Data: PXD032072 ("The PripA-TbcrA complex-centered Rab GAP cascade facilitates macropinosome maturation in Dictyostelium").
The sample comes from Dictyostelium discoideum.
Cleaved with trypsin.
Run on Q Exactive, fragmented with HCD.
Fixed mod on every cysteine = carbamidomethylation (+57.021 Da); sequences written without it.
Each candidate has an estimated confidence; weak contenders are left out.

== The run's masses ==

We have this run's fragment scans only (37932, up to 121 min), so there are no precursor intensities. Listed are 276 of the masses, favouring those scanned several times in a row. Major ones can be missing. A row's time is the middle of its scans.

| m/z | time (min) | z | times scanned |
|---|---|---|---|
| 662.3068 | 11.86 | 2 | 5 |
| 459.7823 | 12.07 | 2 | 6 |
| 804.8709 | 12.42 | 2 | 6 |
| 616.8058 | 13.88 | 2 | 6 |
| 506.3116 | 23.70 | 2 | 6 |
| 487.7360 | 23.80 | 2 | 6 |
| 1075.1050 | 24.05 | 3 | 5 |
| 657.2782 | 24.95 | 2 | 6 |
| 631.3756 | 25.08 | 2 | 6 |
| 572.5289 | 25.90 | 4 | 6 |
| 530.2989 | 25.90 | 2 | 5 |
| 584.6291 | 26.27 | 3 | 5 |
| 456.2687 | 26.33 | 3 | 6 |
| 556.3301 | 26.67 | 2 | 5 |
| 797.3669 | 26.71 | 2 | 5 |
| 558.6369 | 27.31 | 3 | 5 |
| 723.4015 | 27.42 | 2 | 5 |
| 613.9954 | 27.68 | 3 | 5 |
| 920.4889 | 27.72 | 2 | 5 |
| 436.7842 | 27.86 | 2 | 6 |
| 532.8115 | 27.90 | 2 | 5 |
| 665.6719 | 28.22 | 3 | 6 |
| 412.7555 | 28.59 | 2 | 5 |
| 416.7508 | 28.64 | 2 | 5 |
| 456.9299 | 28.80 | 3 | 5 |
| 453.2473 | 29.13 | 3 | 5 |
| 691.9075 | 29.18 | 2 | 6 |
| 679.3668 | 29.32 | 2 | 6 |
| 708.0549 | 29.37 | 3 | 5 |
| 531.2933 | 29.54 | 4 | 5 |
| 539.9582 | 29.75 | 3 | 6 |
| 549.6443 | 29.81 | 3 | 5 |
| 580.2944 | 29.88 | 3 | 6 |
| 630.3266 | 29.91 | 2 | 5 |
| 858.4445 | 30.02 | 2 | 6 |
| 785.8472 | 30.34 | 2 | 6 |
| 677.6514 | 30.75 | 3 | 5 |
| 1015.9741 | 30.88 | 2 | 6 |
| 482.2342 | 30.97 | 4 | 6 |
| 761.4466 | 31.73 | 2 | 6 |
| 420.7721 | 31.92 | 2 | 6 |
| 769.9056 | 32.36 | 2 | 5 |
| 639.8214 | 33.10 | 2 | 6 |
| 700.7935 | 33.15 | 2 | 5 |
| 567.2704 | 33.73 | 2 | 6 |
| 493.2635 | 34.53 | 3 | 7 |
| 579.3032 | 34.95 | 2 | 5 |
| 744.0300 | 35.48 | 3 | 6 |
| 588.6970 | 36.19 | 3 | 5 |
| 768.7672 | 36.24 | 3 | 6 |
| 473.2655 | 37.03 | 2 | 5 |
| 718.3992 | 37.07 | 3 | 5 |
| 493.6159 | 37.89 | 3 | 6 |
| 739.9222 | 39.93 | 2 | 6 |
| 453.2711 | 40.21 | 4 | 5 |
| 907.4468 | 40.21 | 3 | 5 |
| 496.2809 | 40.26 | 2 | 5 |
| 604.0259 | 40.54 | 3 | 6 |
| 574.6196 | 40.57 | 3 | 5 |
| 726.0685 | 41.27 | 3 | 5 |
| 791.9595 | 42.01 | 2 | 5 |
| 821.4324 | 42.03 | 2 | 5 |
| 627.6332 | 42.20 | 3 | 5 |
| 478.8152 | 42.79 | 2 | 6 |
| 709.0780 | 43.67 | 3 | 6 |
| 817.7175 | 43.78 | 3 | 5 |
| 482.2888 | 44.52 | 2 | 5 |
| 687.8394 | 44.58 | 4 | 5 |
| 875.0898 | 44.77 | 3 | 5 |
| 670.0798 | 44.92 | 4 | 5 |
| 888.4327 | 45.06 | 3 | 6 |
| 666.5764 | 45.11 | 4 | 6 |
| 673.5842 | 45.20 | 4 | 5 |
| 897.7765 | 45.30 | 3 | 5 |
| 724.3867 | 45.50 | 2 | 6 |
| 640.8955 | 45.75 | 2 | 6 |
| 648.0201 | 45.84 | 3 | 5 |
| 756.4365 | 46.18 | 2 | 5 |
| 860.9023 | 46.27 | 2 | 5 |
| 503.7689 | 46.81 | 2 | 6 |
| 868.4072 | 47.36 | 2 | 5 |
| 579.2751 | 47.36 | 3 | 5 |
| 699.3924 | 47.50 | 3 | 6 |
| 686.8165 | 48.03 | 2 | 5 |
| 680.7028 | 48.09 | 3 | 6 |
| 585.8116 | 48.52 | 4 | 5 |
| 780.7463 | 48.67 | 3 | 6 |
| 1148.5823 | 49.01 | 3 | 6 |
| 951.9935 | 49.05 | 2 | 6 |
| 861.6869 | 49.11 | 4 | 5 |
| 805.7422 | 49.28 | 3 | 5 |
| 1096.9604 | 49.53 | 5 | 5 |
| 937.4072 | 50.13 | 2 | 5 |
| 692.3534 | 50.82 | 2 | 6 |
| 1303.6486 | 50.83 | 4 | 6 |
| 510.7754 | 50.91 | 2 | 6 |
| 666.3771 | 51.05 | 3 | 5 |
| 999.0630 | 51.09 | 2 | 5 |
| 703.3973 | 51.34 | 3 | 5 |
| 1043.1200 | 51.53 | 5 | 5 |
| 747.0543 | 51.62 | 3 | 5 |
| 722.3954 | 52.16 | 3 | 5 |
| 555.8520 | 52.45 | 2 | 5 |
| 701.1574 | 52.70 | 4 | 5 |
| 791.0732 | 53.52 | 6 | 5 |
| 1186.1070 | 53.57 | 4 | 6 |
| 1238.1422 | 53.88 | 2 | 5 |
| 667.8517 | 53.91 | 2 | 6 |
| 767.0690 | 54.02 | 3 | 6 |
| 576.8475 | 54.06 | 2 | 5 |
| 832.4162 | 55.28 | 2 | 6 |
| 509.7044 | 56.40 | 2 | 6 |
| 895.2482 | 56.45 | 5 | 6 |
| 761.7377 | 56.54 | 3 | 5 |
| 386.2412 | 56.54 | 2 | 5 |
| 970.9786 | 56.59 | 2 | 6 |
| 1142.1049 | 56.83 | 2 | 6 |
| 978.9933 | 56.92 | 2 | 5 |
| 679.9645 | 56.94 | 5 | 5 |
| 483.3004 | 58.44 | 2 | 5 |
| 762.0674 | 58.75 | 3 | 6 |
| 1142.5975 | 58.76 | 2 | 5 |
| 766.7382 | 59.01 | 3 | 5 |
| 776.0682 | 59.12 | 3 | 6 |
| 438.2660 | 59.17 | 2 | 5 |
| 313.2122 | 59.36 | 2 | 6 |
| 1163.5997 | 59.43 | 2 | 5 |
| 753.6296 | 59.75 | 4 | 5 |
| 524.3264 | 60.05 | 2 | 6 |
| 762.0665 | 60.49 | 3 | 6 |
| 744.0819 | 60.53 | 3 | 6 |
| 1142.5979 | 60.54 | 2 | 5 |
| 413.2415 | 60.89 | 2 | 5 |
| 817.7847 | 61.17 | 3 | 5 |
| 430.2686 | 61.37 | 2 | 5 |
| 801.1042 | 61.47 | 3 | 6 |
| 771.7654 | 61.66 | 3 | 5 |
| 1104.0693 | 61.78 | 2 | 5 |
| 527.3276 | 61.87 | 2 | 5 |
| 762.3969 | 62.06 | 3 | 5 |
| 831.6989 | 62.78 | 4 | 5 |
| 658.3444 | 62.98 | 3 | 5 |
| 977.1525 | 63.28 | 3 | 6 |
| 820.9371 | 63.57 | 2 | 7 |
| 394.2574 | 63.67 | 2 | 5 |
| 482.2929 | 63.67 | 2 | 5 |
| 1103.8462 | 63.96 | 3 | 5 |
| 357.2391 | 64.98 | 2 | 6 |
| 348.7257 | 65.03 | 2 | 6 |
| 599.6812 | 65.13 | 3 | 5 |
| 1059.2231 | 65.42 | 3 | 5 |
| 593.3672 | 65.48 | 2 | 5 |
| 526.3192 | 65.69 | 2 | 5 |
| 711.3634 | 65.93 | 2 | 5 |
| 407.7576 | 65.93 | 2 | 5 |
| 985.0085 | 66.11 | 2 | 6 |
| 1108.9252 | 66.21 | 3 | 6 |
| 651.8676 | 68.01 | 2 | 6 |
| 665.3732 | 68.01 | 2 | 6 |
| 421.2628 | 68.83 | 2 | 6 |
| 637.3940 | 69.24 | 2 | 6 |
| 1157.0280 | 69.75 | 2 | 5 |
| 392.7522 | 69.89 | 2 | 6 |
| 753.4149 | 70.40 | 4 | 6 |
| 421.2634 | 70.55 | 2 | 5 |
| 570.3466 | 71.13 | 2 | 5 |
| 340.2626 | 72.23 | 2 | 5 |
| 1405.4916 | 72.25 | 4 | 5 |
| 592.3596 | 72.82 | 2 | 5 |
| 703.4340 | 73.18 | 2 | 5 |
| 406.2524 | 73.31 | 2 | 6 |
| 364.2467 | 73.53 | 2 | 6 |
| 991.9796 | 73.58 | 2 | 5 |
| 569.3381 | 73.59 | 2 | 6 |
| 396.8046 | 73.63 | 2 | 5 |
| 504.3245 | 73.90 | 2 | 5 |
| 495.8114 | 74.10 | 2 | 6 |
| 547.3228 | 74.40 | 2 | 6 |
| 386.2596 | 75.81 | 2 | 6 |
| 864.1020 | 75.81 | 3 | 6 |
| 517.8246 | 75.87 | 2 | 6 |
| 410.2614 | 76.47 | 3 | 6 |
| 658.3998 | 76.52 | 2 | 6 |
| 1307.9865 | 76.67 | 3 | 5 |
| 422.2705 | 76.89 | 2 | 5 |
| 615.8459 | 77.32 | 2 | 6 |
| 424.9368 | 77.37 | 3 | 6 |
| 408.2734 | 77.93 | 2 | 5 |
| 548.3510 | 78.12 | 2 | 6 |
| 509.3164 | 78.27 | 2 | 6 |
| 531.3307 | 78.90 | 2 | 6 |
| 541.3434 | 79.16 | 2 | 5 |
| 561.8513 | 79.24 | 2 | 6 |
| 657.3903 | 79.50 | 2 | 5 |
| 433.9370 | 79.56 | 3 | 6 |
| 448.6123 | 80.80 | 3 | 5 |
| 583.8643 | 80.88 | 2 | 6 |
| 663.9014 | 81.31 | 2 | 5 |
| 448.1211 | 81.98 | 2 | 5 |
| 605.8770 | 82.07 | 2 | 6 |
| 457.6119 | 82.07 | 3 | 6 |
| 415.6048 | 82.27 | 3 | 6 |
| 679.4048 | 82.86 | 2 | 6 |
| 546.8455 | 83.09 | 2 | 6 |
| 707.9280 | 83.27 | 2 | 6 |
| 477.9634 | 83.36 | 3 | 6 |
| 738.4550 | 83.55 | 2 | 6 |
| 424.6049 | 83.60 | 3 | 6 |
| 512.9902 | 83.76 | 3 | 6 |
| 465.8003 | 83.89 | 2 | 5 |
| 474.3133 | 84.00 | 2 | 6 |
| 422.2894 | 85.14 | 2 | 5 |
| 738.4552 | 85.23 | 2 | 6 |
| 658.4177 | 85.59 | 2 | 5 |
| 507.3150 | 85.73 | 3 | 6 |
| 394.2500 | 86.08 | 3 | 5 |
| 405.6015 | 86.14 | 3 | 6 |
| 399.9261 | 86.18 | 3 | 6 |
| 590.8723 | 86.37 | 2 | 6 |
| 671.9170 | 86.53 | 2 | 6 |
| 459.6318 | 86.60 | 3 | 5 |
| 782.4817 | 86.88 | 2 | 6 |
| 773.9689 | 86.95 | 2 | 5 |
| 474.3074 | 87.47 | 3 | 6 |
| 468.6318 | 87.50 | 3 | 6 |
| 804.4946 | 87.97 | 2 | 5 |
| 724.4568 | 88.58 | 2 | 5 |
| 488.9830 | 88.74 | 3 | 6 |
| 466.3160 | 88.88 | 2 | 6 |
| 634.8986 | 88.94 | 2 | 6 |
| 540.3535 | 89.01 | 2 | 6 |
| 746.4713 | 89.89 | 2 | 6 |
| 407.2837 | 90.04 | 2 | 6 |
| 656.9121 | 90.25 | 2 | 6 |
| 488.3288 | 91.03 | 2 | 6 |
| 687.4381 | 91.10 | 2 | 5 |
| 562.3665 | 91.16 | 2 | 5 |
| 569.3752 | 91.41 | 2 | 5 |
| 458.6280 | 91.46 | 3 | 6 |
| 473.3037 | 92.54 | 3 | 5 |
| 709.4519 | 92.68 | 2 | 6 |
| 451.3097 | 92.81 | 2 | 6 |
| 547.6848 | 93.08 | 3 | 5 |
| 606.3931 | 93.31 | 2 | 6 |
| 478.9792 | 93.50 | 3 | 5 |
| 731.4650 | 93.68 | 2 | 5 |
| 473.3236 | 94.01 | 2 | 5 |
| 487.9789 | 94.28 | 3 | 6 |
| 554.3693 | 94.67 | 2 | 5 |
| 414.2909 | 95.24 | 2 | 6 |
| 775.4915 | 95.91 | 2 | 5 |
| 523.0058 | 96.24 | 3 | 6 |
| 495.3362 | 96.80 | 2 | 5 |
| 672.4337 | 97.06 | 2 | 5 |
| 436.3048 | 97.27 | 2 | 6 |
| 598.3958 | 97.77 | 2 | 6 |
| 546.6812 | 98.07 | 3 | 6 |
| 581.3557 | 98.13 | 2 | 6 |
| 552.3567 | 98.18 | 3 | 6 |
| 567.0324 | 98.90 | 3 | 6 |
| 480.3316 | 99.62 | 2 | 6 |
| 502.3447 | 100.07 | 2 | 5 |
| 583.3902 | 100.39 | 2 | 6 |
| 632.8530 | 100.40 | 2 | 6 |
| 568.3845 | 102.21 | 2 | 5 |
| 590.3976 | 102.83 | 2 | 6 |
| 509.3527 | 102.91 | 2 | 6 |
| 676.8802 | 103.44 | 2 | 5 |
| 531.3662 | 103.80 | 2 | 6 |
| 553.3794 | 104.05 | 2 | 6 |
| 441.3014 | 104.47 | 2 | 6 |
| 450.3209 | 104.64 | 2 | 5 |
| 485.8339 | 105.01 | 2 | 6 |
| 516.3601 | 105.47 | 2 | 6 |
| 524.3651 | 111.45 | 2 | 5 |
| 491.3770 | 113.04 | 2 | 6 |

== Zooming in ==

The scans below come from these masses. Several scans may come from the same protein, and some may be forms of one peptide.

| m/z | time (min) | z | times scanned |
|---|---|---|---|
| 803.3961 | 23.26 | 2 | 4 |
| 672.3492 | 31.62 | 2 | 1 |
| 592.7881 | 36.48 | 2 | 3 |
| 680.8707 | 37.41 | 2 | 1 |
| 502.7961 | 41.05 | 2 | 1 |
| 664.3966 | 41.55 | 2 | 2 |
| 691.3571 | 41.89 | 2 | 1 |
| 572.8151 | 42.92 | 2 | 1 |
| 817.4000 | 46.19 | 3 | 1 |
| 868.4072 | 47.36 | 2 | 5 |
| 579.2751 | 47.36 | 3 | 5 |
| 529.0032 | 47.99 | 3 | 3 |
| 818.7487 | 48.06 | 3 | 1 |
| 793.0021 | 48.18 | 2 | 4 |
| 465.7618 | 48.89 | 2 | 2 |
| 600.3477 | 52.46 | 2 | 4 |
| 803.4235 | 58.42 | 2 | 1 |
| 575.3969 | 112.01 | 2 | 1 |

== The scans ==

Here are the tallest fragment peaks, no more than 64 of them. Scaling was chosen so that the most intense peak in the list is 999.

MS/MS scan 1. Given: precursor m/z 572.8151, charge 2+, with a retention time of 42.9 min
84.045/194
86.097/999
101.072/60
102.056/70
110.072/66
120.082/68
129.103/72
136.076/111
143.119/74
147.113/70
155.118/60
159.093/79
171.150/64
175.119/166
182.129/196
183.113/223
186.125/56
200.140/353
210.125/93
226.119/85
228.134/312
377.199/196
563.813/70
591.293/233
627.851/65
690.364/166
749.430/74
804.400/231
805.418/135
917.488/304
Assigned peaks:
175.119  y1
377.199  y3
591.293  y5
690.364  y6
804.400  y7
917.488  y8
228.134  b2
210.125  b2-H2O
101.072  a1
200.140  a2
563.813  precursor-H2O++
84.045  imm. Q-NH3
86.097  imm. L/I
Best candidate: QVINVVDAMR
Reliability: very strong, 99%
Source protein: Translationally-controlled tumor protein homolog 1 (DDB_G0282853, Q54RX6)

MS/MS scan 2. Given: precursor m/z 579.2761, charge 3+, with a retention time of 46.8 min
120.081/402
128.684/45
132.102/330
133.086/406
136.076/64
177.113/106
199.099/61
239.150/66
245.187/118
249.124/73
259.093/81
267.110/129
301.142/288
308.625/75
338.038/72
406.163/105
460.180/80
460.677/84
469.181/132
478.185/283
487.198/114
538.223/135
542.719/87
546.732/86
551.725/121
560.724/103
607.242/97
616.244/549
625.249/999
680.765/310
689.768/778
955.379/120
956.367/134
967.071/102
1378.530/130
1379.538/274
Assigned peaks:
132.102  y1
245.187  y2
267.110  b2
487.198  b8++
560.724  b9++
625.249  b10++
1378.530  b11
689.768  b11++
955.379  b8-H2O
478.185  b8-H2O++
551.725  b9-H2O++
616.244  b10-H2O++
680.765  b11-H2O++
249.124  int(TF)
259.093  int(EE)
406.163  int(FEE)
120.081  imm. F
Best candidate: EHHDHDTTFEEIII
Reliability: very strong, 99%
Source protein: Hisactophilin-1 (hatA, P13231)

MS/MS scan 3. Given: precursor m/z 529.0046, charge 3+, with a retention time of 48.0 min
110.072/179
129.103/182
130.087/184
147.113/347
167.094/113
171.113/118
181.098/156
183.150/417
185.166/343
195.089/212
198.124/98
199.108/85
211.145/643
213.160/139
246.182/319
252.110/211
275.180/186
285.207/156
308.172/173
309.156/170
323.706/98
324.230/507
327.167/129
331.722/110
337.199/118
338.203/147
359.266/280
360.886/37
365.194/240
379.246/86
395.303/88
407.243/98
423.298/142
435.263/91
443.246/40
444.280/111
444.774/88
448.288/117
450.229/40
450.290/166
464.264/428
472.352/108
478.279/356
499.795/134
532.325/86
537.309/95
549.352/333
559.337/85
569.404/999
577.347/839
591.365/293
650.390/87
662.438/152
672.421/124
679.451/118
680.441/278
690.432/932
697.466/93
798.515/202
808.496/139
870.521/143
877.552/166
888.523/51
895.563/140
Assigned peaks:
147.113  y1
246.182  y2
359.266  y3
472.352  y4
569.404  y5
285.207  y5++
697.466  y6
798.515  y7
895.563  y8
448.288  y8++
213.160  b2
407.243  b4
464.264  b5
577.347  b6
690.432  b7
888.523  b9
444.774  b9++
129.103  y1-H2O
130.087  y1-NH3
680.441  y6-NH3
877.552  y8-H2O
559.337  b6-H2O
672.421  b7-H2O
870.521  b9-H2O
499.795  b10-H2O++
185.166  a2
379.246  a4
549.352  a6
662.438  a7
167.094  int(GH-CO)
171.113  int(LG)
181.098  int(PT-H2O)
183.150  int(LP-CO)
195.089  int(GH)
199.108  int(PT)
211.145  int(LP)
252.110  int(GHG)
308.172  int(LGH)
309.156  int(PTQ-H2O)
324.230  int(ILP)
327.167  int(PTQ)
365.194  int(LGHG)
423.298  int(PIIV)
537.309  int(PTQPI)
650.390  int(PTQPII)
110.072  imm. H
Best candidate: VLGHGILPTQPIIVK
Reliability: very strong, 99%
Source protein: Large ribosomal subunit protein uL15 (rpl27a, P48160)

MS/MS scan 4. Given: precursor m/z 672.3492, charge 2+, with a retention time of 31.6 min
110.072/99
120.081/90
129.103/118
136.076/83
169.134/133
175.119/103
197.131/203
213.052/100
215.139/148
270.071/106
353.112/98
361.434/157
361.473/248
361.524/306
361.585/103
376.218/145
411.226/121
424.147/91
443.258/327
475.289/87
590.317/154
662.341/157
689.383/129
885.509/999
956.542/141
Assigned peaks:
376.218  y3
475.289  y4
590.317  y5
689.383  y6
885.509  y8
443.258  y8++
956.542  y9
129.103  y1-H2O
213.052  b2-NH3
270.071  b3-NH3
169.134  int(PV-CO)
197.131  int(PV)
411.226  int(PVVD)
Best candidate: NDGTAPVVDVTQK
Reliability: very strong, 99%
Source protein: Large ribosomal subunit protein uL15 (rpl27a, P48160)

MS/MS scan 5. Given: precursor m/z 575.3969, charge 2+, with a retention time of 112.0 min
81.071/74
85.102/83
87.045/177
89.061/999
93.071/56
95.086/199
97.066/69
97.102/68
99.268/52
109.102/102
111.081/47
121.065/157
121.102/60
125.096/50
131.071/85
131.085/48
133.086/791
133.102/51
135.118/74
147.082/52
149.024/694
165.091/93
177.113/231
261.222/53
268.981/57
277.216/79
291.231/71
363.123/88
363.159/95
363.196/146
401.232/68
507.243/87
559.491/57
Assigned peaks: -
Best candidate: not identified

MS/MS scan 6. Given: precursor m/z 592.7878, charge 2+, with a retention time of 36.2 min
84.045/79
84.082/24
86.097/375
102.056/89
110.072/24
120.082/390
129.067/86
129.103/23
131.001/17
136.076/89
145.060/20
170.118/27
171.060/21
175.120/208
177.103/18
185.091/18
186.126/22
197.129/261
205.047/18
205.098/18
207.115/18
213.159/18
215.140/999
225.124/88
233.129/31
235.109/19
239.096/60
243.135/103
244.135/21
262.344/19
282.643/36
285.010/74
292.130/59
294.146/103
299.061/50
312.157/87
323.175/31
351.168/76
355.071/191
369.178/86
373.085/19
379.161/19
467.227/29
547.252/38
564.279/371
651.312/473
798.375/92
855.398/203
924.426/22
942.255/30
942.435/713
Assigned peaks:
175.120  y1
467.227  y3
564.279  y4
651.312  y5
798.375  y6
855.398  y7
942.435  y8
243.135  b2
547.252  y4-NH3
924.426  y8-H2O
225.124  b2-H2O
312.157  b3-H2O
369.178  b4-H2O
102.056  a1
215.140  a2
145.060  int(SG)
177.103  int(GF-CO)
185.091  int(SP)
205.098  int(GF)
207.115  int(FS-CO)
235.109  int(FS)
292.130  int(SGF)
379.161  int(SGFS)
84.045  imm. E-H2O
86.097  imm. L/I
120.082  imm. F
136.076  imm. Y
Best candidate: EISGFSPYER
Reliability: very strong, 99%
Source protein: Large ribosomal subunit protein eL36 (rpl36, Q55AQ9)

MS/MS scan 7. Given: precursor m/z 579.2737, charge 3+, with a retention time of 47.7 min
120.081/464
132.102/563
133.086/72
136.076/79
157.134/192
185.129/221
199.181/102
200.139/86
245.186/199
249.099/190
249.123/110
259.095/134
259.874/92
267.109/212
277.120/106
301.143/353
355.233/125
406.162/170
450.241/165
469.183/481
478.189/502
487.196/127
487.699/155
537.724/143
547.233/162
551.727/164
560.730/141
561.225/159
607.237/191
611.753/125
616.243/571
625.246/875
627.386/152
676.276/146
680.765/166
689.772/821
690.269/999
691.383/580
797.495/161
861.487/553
Same precursor as scan 2. The peaks in common include that scan's b2, b8++, b9++, b10++, b11++, y1 and y2.
Assigned peaks:
132.102  y1
245.186  y2
267.109  b2
487.196  b8++
560.730  b9++
625.246  b10++
689.772  b11++
249.099  b2-H2O
478.189  b8-H2O++
551.727  b9-H2O++
616.243  b10-H2O++
680.765  b11-H2O++
249.123  int(TF)
259.095  int(EE)
277.120  int(FE)
406.162  int(FEE)
120.081  imm. F
487.699  b8++ 13C
690.269  b11++ 13C
Best candidate: EHHDHDTTFEEIII
Reliability: very strong, 99%
Source protein: Hisactophilin-1 (hatA, P13231)

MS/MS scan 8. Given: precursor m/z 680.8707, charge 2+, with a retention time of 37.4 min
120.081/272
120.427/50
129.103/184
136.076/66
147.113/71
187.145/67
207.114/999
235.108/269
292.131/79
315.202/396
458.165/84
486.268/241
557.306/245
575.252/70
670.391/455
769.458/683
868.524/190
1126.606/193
Assigned peaks:
147.113  y1
315.202  y3
486.268  y5
557.306  y6
670.391  y7
769.458  y8
868.524  y9
235.108  b2
292.131  b3
129.103  y1-H2O
575.252  b6-NH3
207.114  a2
120.081  imm. F
Best candidate: SFGSNVVIAGNPAK
Reliability: very strong, 99%
Source protein: Putative acetyltransferase DDB_G0275913 (DDB_G0275913, Q552S7) (or a close relative)

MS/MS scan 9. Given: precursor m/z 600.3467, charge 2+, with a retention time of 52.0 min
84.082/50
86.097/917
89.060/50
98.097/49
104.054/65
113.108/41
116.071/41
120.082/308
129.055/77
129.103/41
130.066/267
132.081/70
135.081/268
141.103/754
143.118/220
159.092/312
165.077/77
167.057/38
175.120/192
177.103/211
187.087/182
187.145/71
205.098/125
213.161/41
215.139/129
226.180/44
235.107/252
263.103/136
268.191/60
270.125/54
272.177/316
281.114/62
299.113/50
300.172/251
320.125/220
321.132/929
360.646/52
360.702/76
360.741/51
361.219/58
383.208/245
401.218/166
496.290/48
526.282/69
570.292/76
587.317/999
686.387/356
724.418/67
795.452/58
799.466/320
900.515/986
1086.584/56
Assigned peaks:
175.120  y1
361.219  y3
587.317  y5
686.387  y6
799.466  y7
900.515  y8
1086.584  y9
300.172  b2
401.218  b3
570.292  y5-NH3
383.208  b3-H2O
496.290  b4-H2O
272.177  a2
187.145  int(TL-CO)
213.161  int(LV)
215.139  int(TL)
86.097  imm. L/I
159.092  imm. W
Best candidate: IWTLVPESVR
Reliability: very strong, 99%
Source protein: Large ribosomal subunit protein uL15 (rpl27a, P48160)

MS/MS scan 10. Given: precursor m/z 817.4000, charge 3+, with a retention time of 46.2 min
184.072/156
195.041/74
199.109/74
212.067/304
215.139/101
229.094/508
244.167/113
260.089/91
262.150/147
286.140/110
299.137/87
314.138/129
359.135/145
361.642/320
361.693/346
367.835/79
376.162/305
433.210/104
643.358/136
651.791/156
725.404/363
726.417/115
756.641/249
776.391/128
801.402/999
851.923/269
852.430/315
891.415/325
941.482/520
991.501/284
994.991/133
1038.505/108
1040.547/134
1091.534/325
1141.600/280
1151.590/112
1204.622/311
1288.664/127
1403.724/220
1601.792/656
Assigned peaks:
244.167  y2
725.404  y6
941.482  y8
1040.547  y9
1141.600  y10
1288.664  y11
1601.792  y14
801.402  y14++
851.923  y15++
229.094  b2
376.162  b3
212.067  b2-NH3
359.135  b3-NH3
199.109  int(TP)
215.139  int(LT)
260.089  int(SGD)
286.140  int(GDL)
852.430  y15++ 13C
Best candidate: NNFSGDLTPTDFTVTDNRPNPK
Reliability: strong, 90%
Source protein: Uncharacterized protein (DDB_G0283311, Q54R89)

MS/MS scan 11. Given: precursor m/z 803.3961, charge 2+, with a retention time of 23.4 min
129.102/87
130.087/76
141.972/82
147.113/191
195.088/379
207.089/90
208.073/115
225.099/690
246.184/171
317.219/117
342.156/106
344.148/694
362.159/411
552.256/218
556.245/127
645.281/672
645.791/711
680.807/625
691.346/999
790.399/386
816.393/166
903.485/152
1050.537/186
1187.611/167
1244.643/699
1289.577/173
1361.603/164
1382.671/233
Assigned peaks:
147.113  y1
246.184  y2
317.219  y3
790.399  y8
903.485  y9
1050.537  y10
1187.611  y11
1244.643  y12
691.346  y13++
225.099  b2
362.159  b3
556.245  b5
816.393  b7
552.256  b10++
1289.577  b12
645.281  b12++
680.807  b13++
129.102  y1-H2O
130.087  y1-NH3
207.089  b2-H2O
344.148  b3-H2O
195.088  int(HG)
342.156  int(GHF)
Best candidate: SHHGHFLSAEGEAVK
Reliability: very strong, 99%
Source protein: Hisactophilin-1 (hatA, P13231)

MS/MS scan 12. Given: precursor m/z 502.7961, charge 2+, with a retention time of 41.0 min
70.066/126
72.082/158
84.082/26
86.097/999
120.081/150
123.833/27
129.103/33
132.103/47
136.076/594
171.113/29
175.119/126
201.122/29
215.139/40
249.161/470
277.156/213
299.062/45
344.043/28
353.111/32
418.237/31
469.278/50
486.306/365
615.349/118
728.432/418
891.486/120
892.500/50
Assigned peaks:
175.119  y1
486.306  y4
615.349  y5
728.432  y6
277.156  b2
469.278  y4-NH3
249.161  a2
215.139  int(TL)
70.066  imm. P
86.097  imm. L/I
136.076  imm. Y
Best candidate: IYLEPTLR
Reliability: moderate, 65%
Close rivals: IYIEPTLR (very weak, 30%)
I/L variants: identical fragment masses.
Source protein: Putative acetyltransferase DDB_G0275913 (DDB_G0275913, Q552S7) (or a close relative)

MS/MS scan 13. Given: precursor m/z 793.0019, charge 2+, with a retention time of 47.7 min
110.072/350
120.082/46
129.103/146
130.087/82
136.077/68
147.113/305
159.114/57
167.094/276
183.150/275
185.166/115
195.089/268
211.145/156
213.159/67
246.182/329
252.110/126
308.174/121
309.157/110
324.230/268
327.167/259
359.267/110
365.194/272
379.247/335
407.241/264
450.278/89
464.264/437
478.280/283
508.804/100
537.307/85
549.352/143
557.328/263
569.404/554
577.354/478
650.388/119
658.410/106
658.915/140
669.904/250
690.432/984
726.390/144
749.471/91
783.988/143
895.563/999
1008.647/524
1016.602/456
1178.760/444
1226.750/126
Same neutral mass as scan 3, at another charge and at about the same time. Recurring here: scan 3's b5, b6, b7, y1, y2, y3, y5 and y8.
Assigned peaks:
147.113  y1
246.182  y2
359.267  y3
569.404  y5
895.563  y8
1008.647  y9
1178.760  y11
658.410  y12++
213.159  b2
407.241  b4
464.264  b5
577.354  b6
690.432  b7
1016.602  b10
508.804  b10++
557.328  b11++
129.103  y1-H2O
130.087  y1-NH3
185.166  a2
379.247  a4
549.352  a6
783.988  precursor-H2O++
167.094  int(GH-CO)
183.150  int(LP-CO)
195.089  int(GH)
211.145  int(LP)
252.110  int(GHG)
308.174  int(LGH)
309.157  int(PTQ-H2O)
324.230  int(ILP)
327.167  int(PTQ)
365.194  int(LGHG)
537.307  int(PTQPI)
650.388  int(PTQPII)
110.072  imm. H
658.915  y12++ 13C
Best candidate: VLGHGILPTQPIIVK
Reliability: very strong, 99%
Source protein: Large ribosomal subunit protein uL15 (rpl27a, P48160)

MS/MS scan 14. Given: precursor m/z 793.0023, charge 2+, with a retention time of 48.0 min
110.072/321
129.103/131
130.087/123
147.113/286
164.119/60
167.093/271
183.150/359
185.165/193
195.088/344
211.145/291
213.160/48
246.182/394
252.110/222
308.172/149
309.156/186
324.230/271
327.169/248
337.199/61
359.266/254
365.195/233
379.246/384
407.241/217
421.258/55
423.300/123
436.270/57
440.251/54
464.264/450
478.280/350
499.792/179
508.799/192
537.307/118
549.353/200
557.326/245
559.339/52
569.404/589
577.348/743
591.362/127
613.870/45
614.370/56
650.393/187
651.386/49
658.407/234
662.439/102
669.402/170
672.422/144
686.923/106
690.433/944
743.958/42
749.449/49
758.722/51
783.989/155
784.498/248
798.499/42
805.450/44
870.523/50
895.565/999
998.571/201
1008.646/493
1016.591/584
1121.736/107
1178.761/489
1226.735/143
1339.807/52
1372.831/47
Same precursor as scan 13 and at about the same time. Recurring here: that scan's y1, y2, y3, y5, y8, y9, y11 and y12++.
Assigned peaks:
147.113  y1
246.182  y2
359.266  y3
569.404  y5
895.565  y8
1008.646  y9
1121.736  y10
1178.761  y11
658.407  y12++
1372.831  y13
686.923  y13++
213.160  b2
407.241  b4
464.264  b5
577.348  b6
690.433  b7
1016.591  b10
508.799  b10++
557.326  b11++
1226.735  b12
613.870  b12++
1339.807  b13
129.103  y1-H2O
130.087  y1-NH3
559.339  b6-H2O
672.422  b7-H2O
870.523  b9-H2O
998.571  b10-H2O
499.792  b10-H2O++
185.165  a2
379.246  a4
436.270  a5
549.353  a6
662.439  a7
783.989  precursor-H2O++
167.093  int(GH-CO)
183.150  int(LP-CO)
195.088  int(GH)
211.145  int(LP)
252.110  int(GHG)
308.172  int(LGH)
309.156  int(PTQ-H2O)
324.230  int(ILP)
327.169  int(PTQ)
365.195  int(LGHG)
421.258  int(HGIL)
423.300  int(PIIV)
440.251  int(LPTQ)
537.307  int(PTQPI)
650.393  int(PTQPII)
110.072  imm. H
614.370  b12++ 13C
784.498  precursor-H2O++ 13C
Best candidate: VLGHGILPTQPIIVK
Reliability: very strong, 99%
Source protein: Large ribosomal subunit protein uL15 (rpl27a, P48160)

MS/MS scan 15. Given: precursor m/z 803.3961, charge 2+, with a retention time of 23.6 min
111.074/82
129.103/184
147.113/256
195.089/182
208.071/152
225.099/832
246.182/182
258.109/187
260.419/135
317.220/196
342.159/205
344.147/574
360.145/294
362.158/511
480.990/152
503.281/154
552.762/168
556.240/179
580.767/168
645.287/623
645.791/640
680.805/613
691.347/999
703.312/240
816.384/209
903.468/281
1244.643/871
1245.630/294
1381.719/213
The same precursor as scan 11 and at about the same time. Recurring here: that scan's b12++, b13++, y1, y2, y3, y9, y12 and y13++.
Assigned peaks:
147.113  y1
246.182  y2
317.220  y3
503.281  y5
903.468  y9
1244.643  y12
691.347  y13++
225.099  b2
362.158  b3
556.240  b5
703.312  b6
816.384  b7
580.767  b11++
645.287  b12++
680.805  b13++
129.103  y1-H2O
344.147  b3-H2O
195.089  int(HG)
258.109  int(AEG)
342.159  int(GHF)
645.791  b12++ 13C
Best candidate: SHHGHFLSAEGEAVK
Reliability: very strong, 99%
Source protein: Hisactophilin-1 (hatA, P13231)

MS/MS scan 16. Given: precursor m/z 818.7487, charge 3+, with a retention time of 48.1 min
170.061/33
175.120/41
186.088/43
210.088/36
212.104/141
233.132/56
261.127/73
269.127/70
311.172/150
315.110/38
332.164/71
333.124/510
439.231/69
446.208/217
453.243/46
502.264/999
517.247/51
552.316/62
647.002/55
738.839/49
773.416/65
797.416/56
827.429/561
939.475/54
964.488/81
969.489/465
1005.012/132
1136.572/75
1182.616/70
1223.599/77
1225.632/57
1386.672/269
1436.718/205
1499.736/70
Assigned peaks:
175.120  y1
502.264  y4
827.429  y7
964.488  y8
1136.572  y10
1223.599  y11
1386.672  y12
969.489  y17++
1005.012  y18++
186.088  b2
333.124  b3
446.208  b4
517.247  b5
269.127  b3-CH4SO
315.110  b3-H2O
797.416  precursor-CH4SO+++
212.104  int(PN)
233.132  int(M(ox)L-CO)
261.127  int(M(ox)L)
311.172  int(PNV)
332.164  int(AM(ox)L)
439.231  int(PNVQ)
552.316  int(PNVQL)
Best candidate: NAM(ox)LAPNVQLYSATHPIDPTER
Reliability: very strong, 99%
Source protein: Putative acetyltransferase DDB_G0275913 (DDB_G0275913, Q552S7)

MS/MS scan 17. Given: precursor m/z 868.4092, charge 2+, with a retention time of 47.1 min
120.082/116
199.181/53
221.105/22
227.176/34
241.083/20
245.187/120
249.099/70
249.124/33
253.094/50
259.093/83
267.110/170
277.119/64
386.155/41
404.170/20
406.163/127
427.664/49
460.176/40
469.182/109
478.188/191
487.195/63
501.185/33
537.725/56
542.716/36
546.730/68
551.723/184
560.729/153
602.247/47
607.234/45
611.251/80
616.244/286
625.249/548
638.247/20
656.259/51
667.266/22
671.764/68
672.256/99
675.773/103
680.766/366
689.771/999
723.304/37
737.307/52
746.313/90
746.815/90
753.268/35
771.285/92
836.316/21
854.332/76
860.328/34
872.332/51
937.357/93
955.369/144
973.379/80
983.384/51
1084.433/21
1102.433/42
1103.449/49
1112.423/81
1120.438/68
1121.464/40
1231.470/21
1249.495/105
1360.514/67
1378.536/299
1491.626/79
Same neutral mass as scan 2, at another charge and at about the same time. Recurring here: that scan's b2, b8++, b9++, b10++, b11, b11++ and y2.
Assigned peaks:
245.187  y2
267.110  b2
404.170  b3
656.259  b5
771.285  b6
872.332  b7
973.379  b8
487.195  b8++
560.729  b9++
1249.495  b10
625.249  b10++
1378.536  b11
689.771  b11++
1491.626  b12
746.313  b12++
227.176  y2-H2O
249.099  b2-H2O
386.155  b3-H2O
501.185  b4-H2O
638.247  b5-H2O
753.268  b6-H2O
427.664  b7-H2O++
955.369  b8-H2O
478.188  b8-H2O++
1102.433  b9-H2O
551.723  b9-H2O++
616.244  b10-H2O++
1360.514  b11-H2O
680.766  b11-H2O++
737.307  b12-H2O++
241.083  int(EE-H2O)
249.124  int(TF)
253.094  int(HD)
259.093  int(EE)
277.119  int(FE)
406.163  int(FEE)
120.082  imm. F
746.815  b12++ 13C
Best candidate: EHHDHDTTFEEIII
Reliability: very strong, 99%
Source protein: Hisactophilin-1 (hatA, P13231)

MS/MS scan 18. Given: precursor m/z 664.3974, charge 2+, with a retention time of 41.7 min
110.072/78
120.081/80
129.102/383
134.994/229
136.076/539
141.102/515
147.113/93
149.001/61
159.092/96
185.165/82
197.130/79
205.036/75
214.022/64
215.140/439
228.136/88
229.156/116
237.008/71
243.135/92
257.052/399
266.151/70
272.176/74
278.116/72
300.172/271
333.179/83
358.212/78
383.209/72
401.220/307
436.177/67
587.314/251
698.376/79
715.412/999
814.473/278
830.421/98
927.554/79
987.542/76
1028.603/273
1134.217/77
Relative to scan 9, the neutral mass is about 128.10 Da heavier. Recurring here: that scan's b2 and b3. Moved by the same mass: that scan's y5 to 715.412 (y6 here), y6 to 814.473 (y7 here), y7 to 927.554 (y8 here), y8 to 1028.603 (y9 here).
Assigned peaks:
147.113  y1
715.412  y6
358.212  y6++
814.473  y7
927.554  y8
1028.603  y9
300.172  b2
401.220  b3
129.102  y1-H2O
698.376  y6-NH3
383.209  b3-H2O
272.176  a2
159.092  imm. W
Best candidate: IWTLVPESVRK
Reliability: very strong, 99%
Source protein: Large ribosomal subunit protein uL15 (rpl27a, P48160)

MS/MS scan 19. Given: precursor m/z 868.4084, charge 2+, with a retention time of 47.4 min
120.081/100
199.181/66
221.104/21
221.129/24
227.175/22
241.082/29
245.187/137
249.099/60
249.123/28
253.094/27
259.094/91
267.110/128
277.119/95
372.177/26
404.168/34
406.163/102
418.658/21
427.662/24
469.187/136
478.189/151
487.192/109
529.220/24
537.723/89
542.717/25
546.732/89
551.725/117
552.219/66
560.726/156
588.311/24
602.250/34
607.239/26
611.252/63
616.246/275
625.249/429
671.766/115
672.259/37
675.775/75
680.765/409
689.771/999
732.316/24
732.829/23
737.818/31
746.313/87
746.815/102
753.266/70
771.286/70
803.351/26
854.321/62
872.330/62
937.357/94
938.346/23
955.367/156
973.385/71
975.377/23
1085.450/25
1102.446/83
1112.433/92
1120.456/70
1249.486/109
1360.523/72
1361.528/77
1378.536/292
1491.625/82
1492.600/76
The same precursor as scan 17 and at about the same time. The peaks in common include scan 17's b9++, b10, b10++, b11, b11++, b12, b12++ and y2.
Assigned peaks:
245.187  y2
267.110  b2
404.168  b3
771.286  b6
872.330  b7
973.385  b8
487.192  b8++
1120.456  b9
560.726  b9++
1249.486  b10
625.249  b10++
1378.536  b11
689.771  b11++
1491.625  b12
746.313  b12++
227.175  y2-H2O
249.099  b2-H2O
753.266  b6-H2O
854.321  b7-H2O
427.662  b7-H2O++
955.367  b8-H2O
478.189  b8-H2O++
1102.446  b9-H2O
551.725  b9-H2O++
616.246  b10-H2O++
1360.523  b11-H2O
680.765  b11-H2O++
221.129  int(TF-CO)
241.082  int(EE-H2O)
249.123  int(TF)
253.094  int(HD)
259.094  int(EE)
277.119  int(FE)
372.177  int(EEI)
406.163  int(FEE)
120.081  imm. F
746.815  b12++ 13C
1361.528  b11-H2O 13C
Best candidate: EHHDHDTTFEEIII
Reliability: very strong, 99%
Source protein: Hisactophilin-1 (hatA, P13231)

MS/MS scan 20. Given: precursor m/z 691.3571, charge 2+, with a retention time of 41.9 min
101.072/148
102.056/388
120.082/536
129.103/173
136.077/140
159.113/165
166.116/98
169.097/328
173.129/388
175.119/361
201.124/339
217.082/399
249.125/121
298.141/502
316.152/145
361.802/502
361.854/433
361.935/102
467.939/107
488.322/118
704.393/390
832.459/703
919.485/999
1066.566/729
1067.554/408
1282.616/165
Assigned peaks:
175.119  y1
488.322  y4
704.393  y6
832.459  y8
919.485  y9
1066.566  y10
1282.616  y12
316.152  b3
169.097  b2-H2O
298.141  b3-H2O
159.113  a2
173.129  int(SI-CO)
201.124  int(SI)
217.082  int(SE)
102.056  imm. E
120.082  imm. F
Best candidate: VSEFSGASESILR
Reliability: very strong, 99%
Source protein: Thioredoxin-1 (trxA, P29445)

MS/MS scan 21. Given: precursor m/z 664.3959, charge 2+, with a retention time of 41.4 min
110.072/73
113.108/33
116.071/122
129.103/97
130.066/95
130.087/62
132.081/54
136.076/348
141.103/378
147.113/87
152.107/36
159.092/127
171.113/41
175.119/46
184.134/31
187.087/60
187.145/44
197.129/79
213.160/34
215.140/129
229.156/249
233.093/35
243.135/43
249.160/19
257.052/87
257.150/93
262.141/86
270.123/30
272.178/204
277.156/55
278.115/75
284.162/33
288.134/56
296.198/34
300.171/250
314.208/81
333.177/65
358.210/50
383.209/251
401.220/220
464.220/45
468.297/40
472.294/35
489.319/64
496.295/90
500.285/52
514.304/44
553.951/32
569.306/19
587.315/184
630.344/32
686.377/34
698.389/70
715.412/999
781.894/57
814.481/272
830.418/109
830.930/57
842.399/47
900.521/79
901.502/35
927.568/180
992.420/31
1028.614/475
The same precursor as scan 18 and at about the same time. Recurring here: scan 18's b2, b3, y1, y6, y6++, y7, y8 and y9.
Assigned peaks:
147.113  y1
489.319  y4
715.412  y6
358.210  y6++
814.481  y7
927.568  y8
1028.614  y9
300.171  b2
401.220  b3
514.304  b4
129.103  y1-H2O
130.087  y1-NH3
472.294  y4-NH3
698.389  y6-NH3
383.209  b3-H2O
496.295  b4-H2O
272.178  a2
187.145  int(TL-CO)
197.129  int(VP)
213.160  int(LV)
215.140  int(TL)
270.123  int(WT-H2O)
288.134  int(WT)
296.198  int(TLV-H2O)
314.208  int(TLV)
500.285  int(WTLV)
569.306  int(PESVR)
159.092  imm. W
Best candidate: IWTLVPESVRK
Reliability: very strong, 99%
Source protein: Large ribosomal subunit protein uL15 (rpl27a, P48160)

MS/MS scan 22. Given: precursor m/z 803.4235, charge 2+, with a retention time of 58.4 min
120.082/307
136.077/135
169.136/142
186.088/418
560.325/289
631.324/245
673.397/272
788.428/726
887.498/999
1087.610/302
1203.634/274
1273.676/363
Assigned peaks:
673.397  y6
788.428  y7
887.498  y8
1087.610  y10
1273.676  y12
186.088  b2
120.082  imm. F
Best candidate: GQFADSIVDLSGIQR
Reliability: very strong, 99%
Source protein: Uncharacterized protein (DDB_G0268182, Q55FB3)

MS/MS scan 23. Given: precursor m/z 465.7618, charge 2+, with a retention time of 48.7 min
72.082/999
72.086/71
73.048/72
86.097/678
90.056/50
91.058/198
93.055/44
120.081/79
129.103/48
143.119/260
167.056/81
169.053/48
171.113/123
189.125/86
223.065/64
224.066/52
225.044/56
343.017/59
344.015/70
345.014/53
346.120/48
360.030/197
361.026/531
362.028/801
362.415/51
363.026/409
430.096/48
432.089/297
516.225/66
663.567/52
Assigned peaks:
90.056  y1
189.125  y2
171.113  b2
516.225  b6
143.119  a2
346.120  int(GGAC)
72.082  imm. V
86.097  imm. L/I
Best candidate: AVGGACILVA
Reliability: moderate, 65%
Close rivals: other (very weak, 35%)
Source protein: Large ribosomal subunit protein uL15 (rpl27a, P48160), if the peptide is right

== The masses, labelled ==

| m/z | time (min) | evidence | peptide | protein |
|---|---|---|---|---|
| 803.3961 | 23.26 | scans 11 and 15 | SHHGHFLSAEGEAVK | hatA |
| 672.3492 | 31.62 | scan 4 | NDGTAPVVDVTQK | rpl27a |
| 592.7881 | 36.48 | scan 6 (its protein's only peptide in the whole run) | EISGFSPYER | rpl36 (rests on one peptide) |
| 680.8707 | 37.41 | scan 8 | SFGSNVVIAGNPAK | DDB_G0275913 (or a close relative) |
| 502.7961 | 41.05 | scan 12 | IYLEPTLR (I or L uncertain) | DDB_G0275913 (or a close relative) |
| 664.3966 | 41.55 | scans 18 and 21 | IWTLVPESVRK | rpl27a |
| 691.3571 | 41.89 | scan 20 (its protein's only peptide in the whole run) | VSEFSGASESILR | trxA (rests on one peptide) |
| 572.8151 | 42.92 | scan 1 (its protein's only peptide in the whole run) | QVINVVDAMR | DDB_G0282853 (rests on one peptide) |
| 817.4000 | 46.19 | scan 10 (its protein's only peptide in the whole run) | NNFSGDLTPTDFTVTDNRPNPK | Uncharacterized protein (Q54R89) (rests on one peptide) |
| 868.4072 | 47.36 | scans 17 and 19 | EHHDHDTTFEEIII | hatA |
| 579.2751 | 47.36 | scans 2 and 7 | EHHDHDTTFEEIII | hatA |
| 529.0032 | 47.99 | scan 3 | VLGHGILPTQPIIVK | rpl27a |
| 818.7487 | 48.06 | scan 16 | NAM(ox)LAPNVQLYSATHPIDPTER | DDB_G0275913 |
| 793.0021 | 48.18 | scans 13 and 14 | VLGHGILPTQPIIVK | rpl27a |
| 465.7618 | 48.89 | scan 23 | AVGGACILVA (uncertain) | rpl27a, if the peptide is right |
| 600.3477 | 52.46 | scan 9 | IWTLVPESVR | rpl27a |
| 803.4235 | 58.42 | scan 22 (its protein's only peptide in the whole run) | GQFADSIVDLSGIQR | Uncharacterized protein (Q55FB3) (rests on one peptide) |
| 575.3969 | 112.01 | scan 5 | unlabelled | - |

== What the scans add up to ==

- Scans 2, 7, 11, 15, 17 and 19: 2 peptides of Hisactophilin-1 (hatA, P13231). These scans cover residues 8-22 and 105-118 of its 118 residues.
- Scans 3, 4, 9, 13, 14, 18 and 21: 4 peptides of Large ribosomal subunit protein uL15 (rpl27a, P48160). These scans cover residues 78-88, 94-106 and 111-125 of its 148 residues. Scan 23 may belong here too.
- Scans 8, 12 and 16: 3 peptides of Putative acetyltransferase DDB_G0275913 (DDB_G0275913, Q552S7). These scans cover residues 62-69, 101-122 and 167-180 of its 190 residues. 2 of the peptides could also come from a close relative.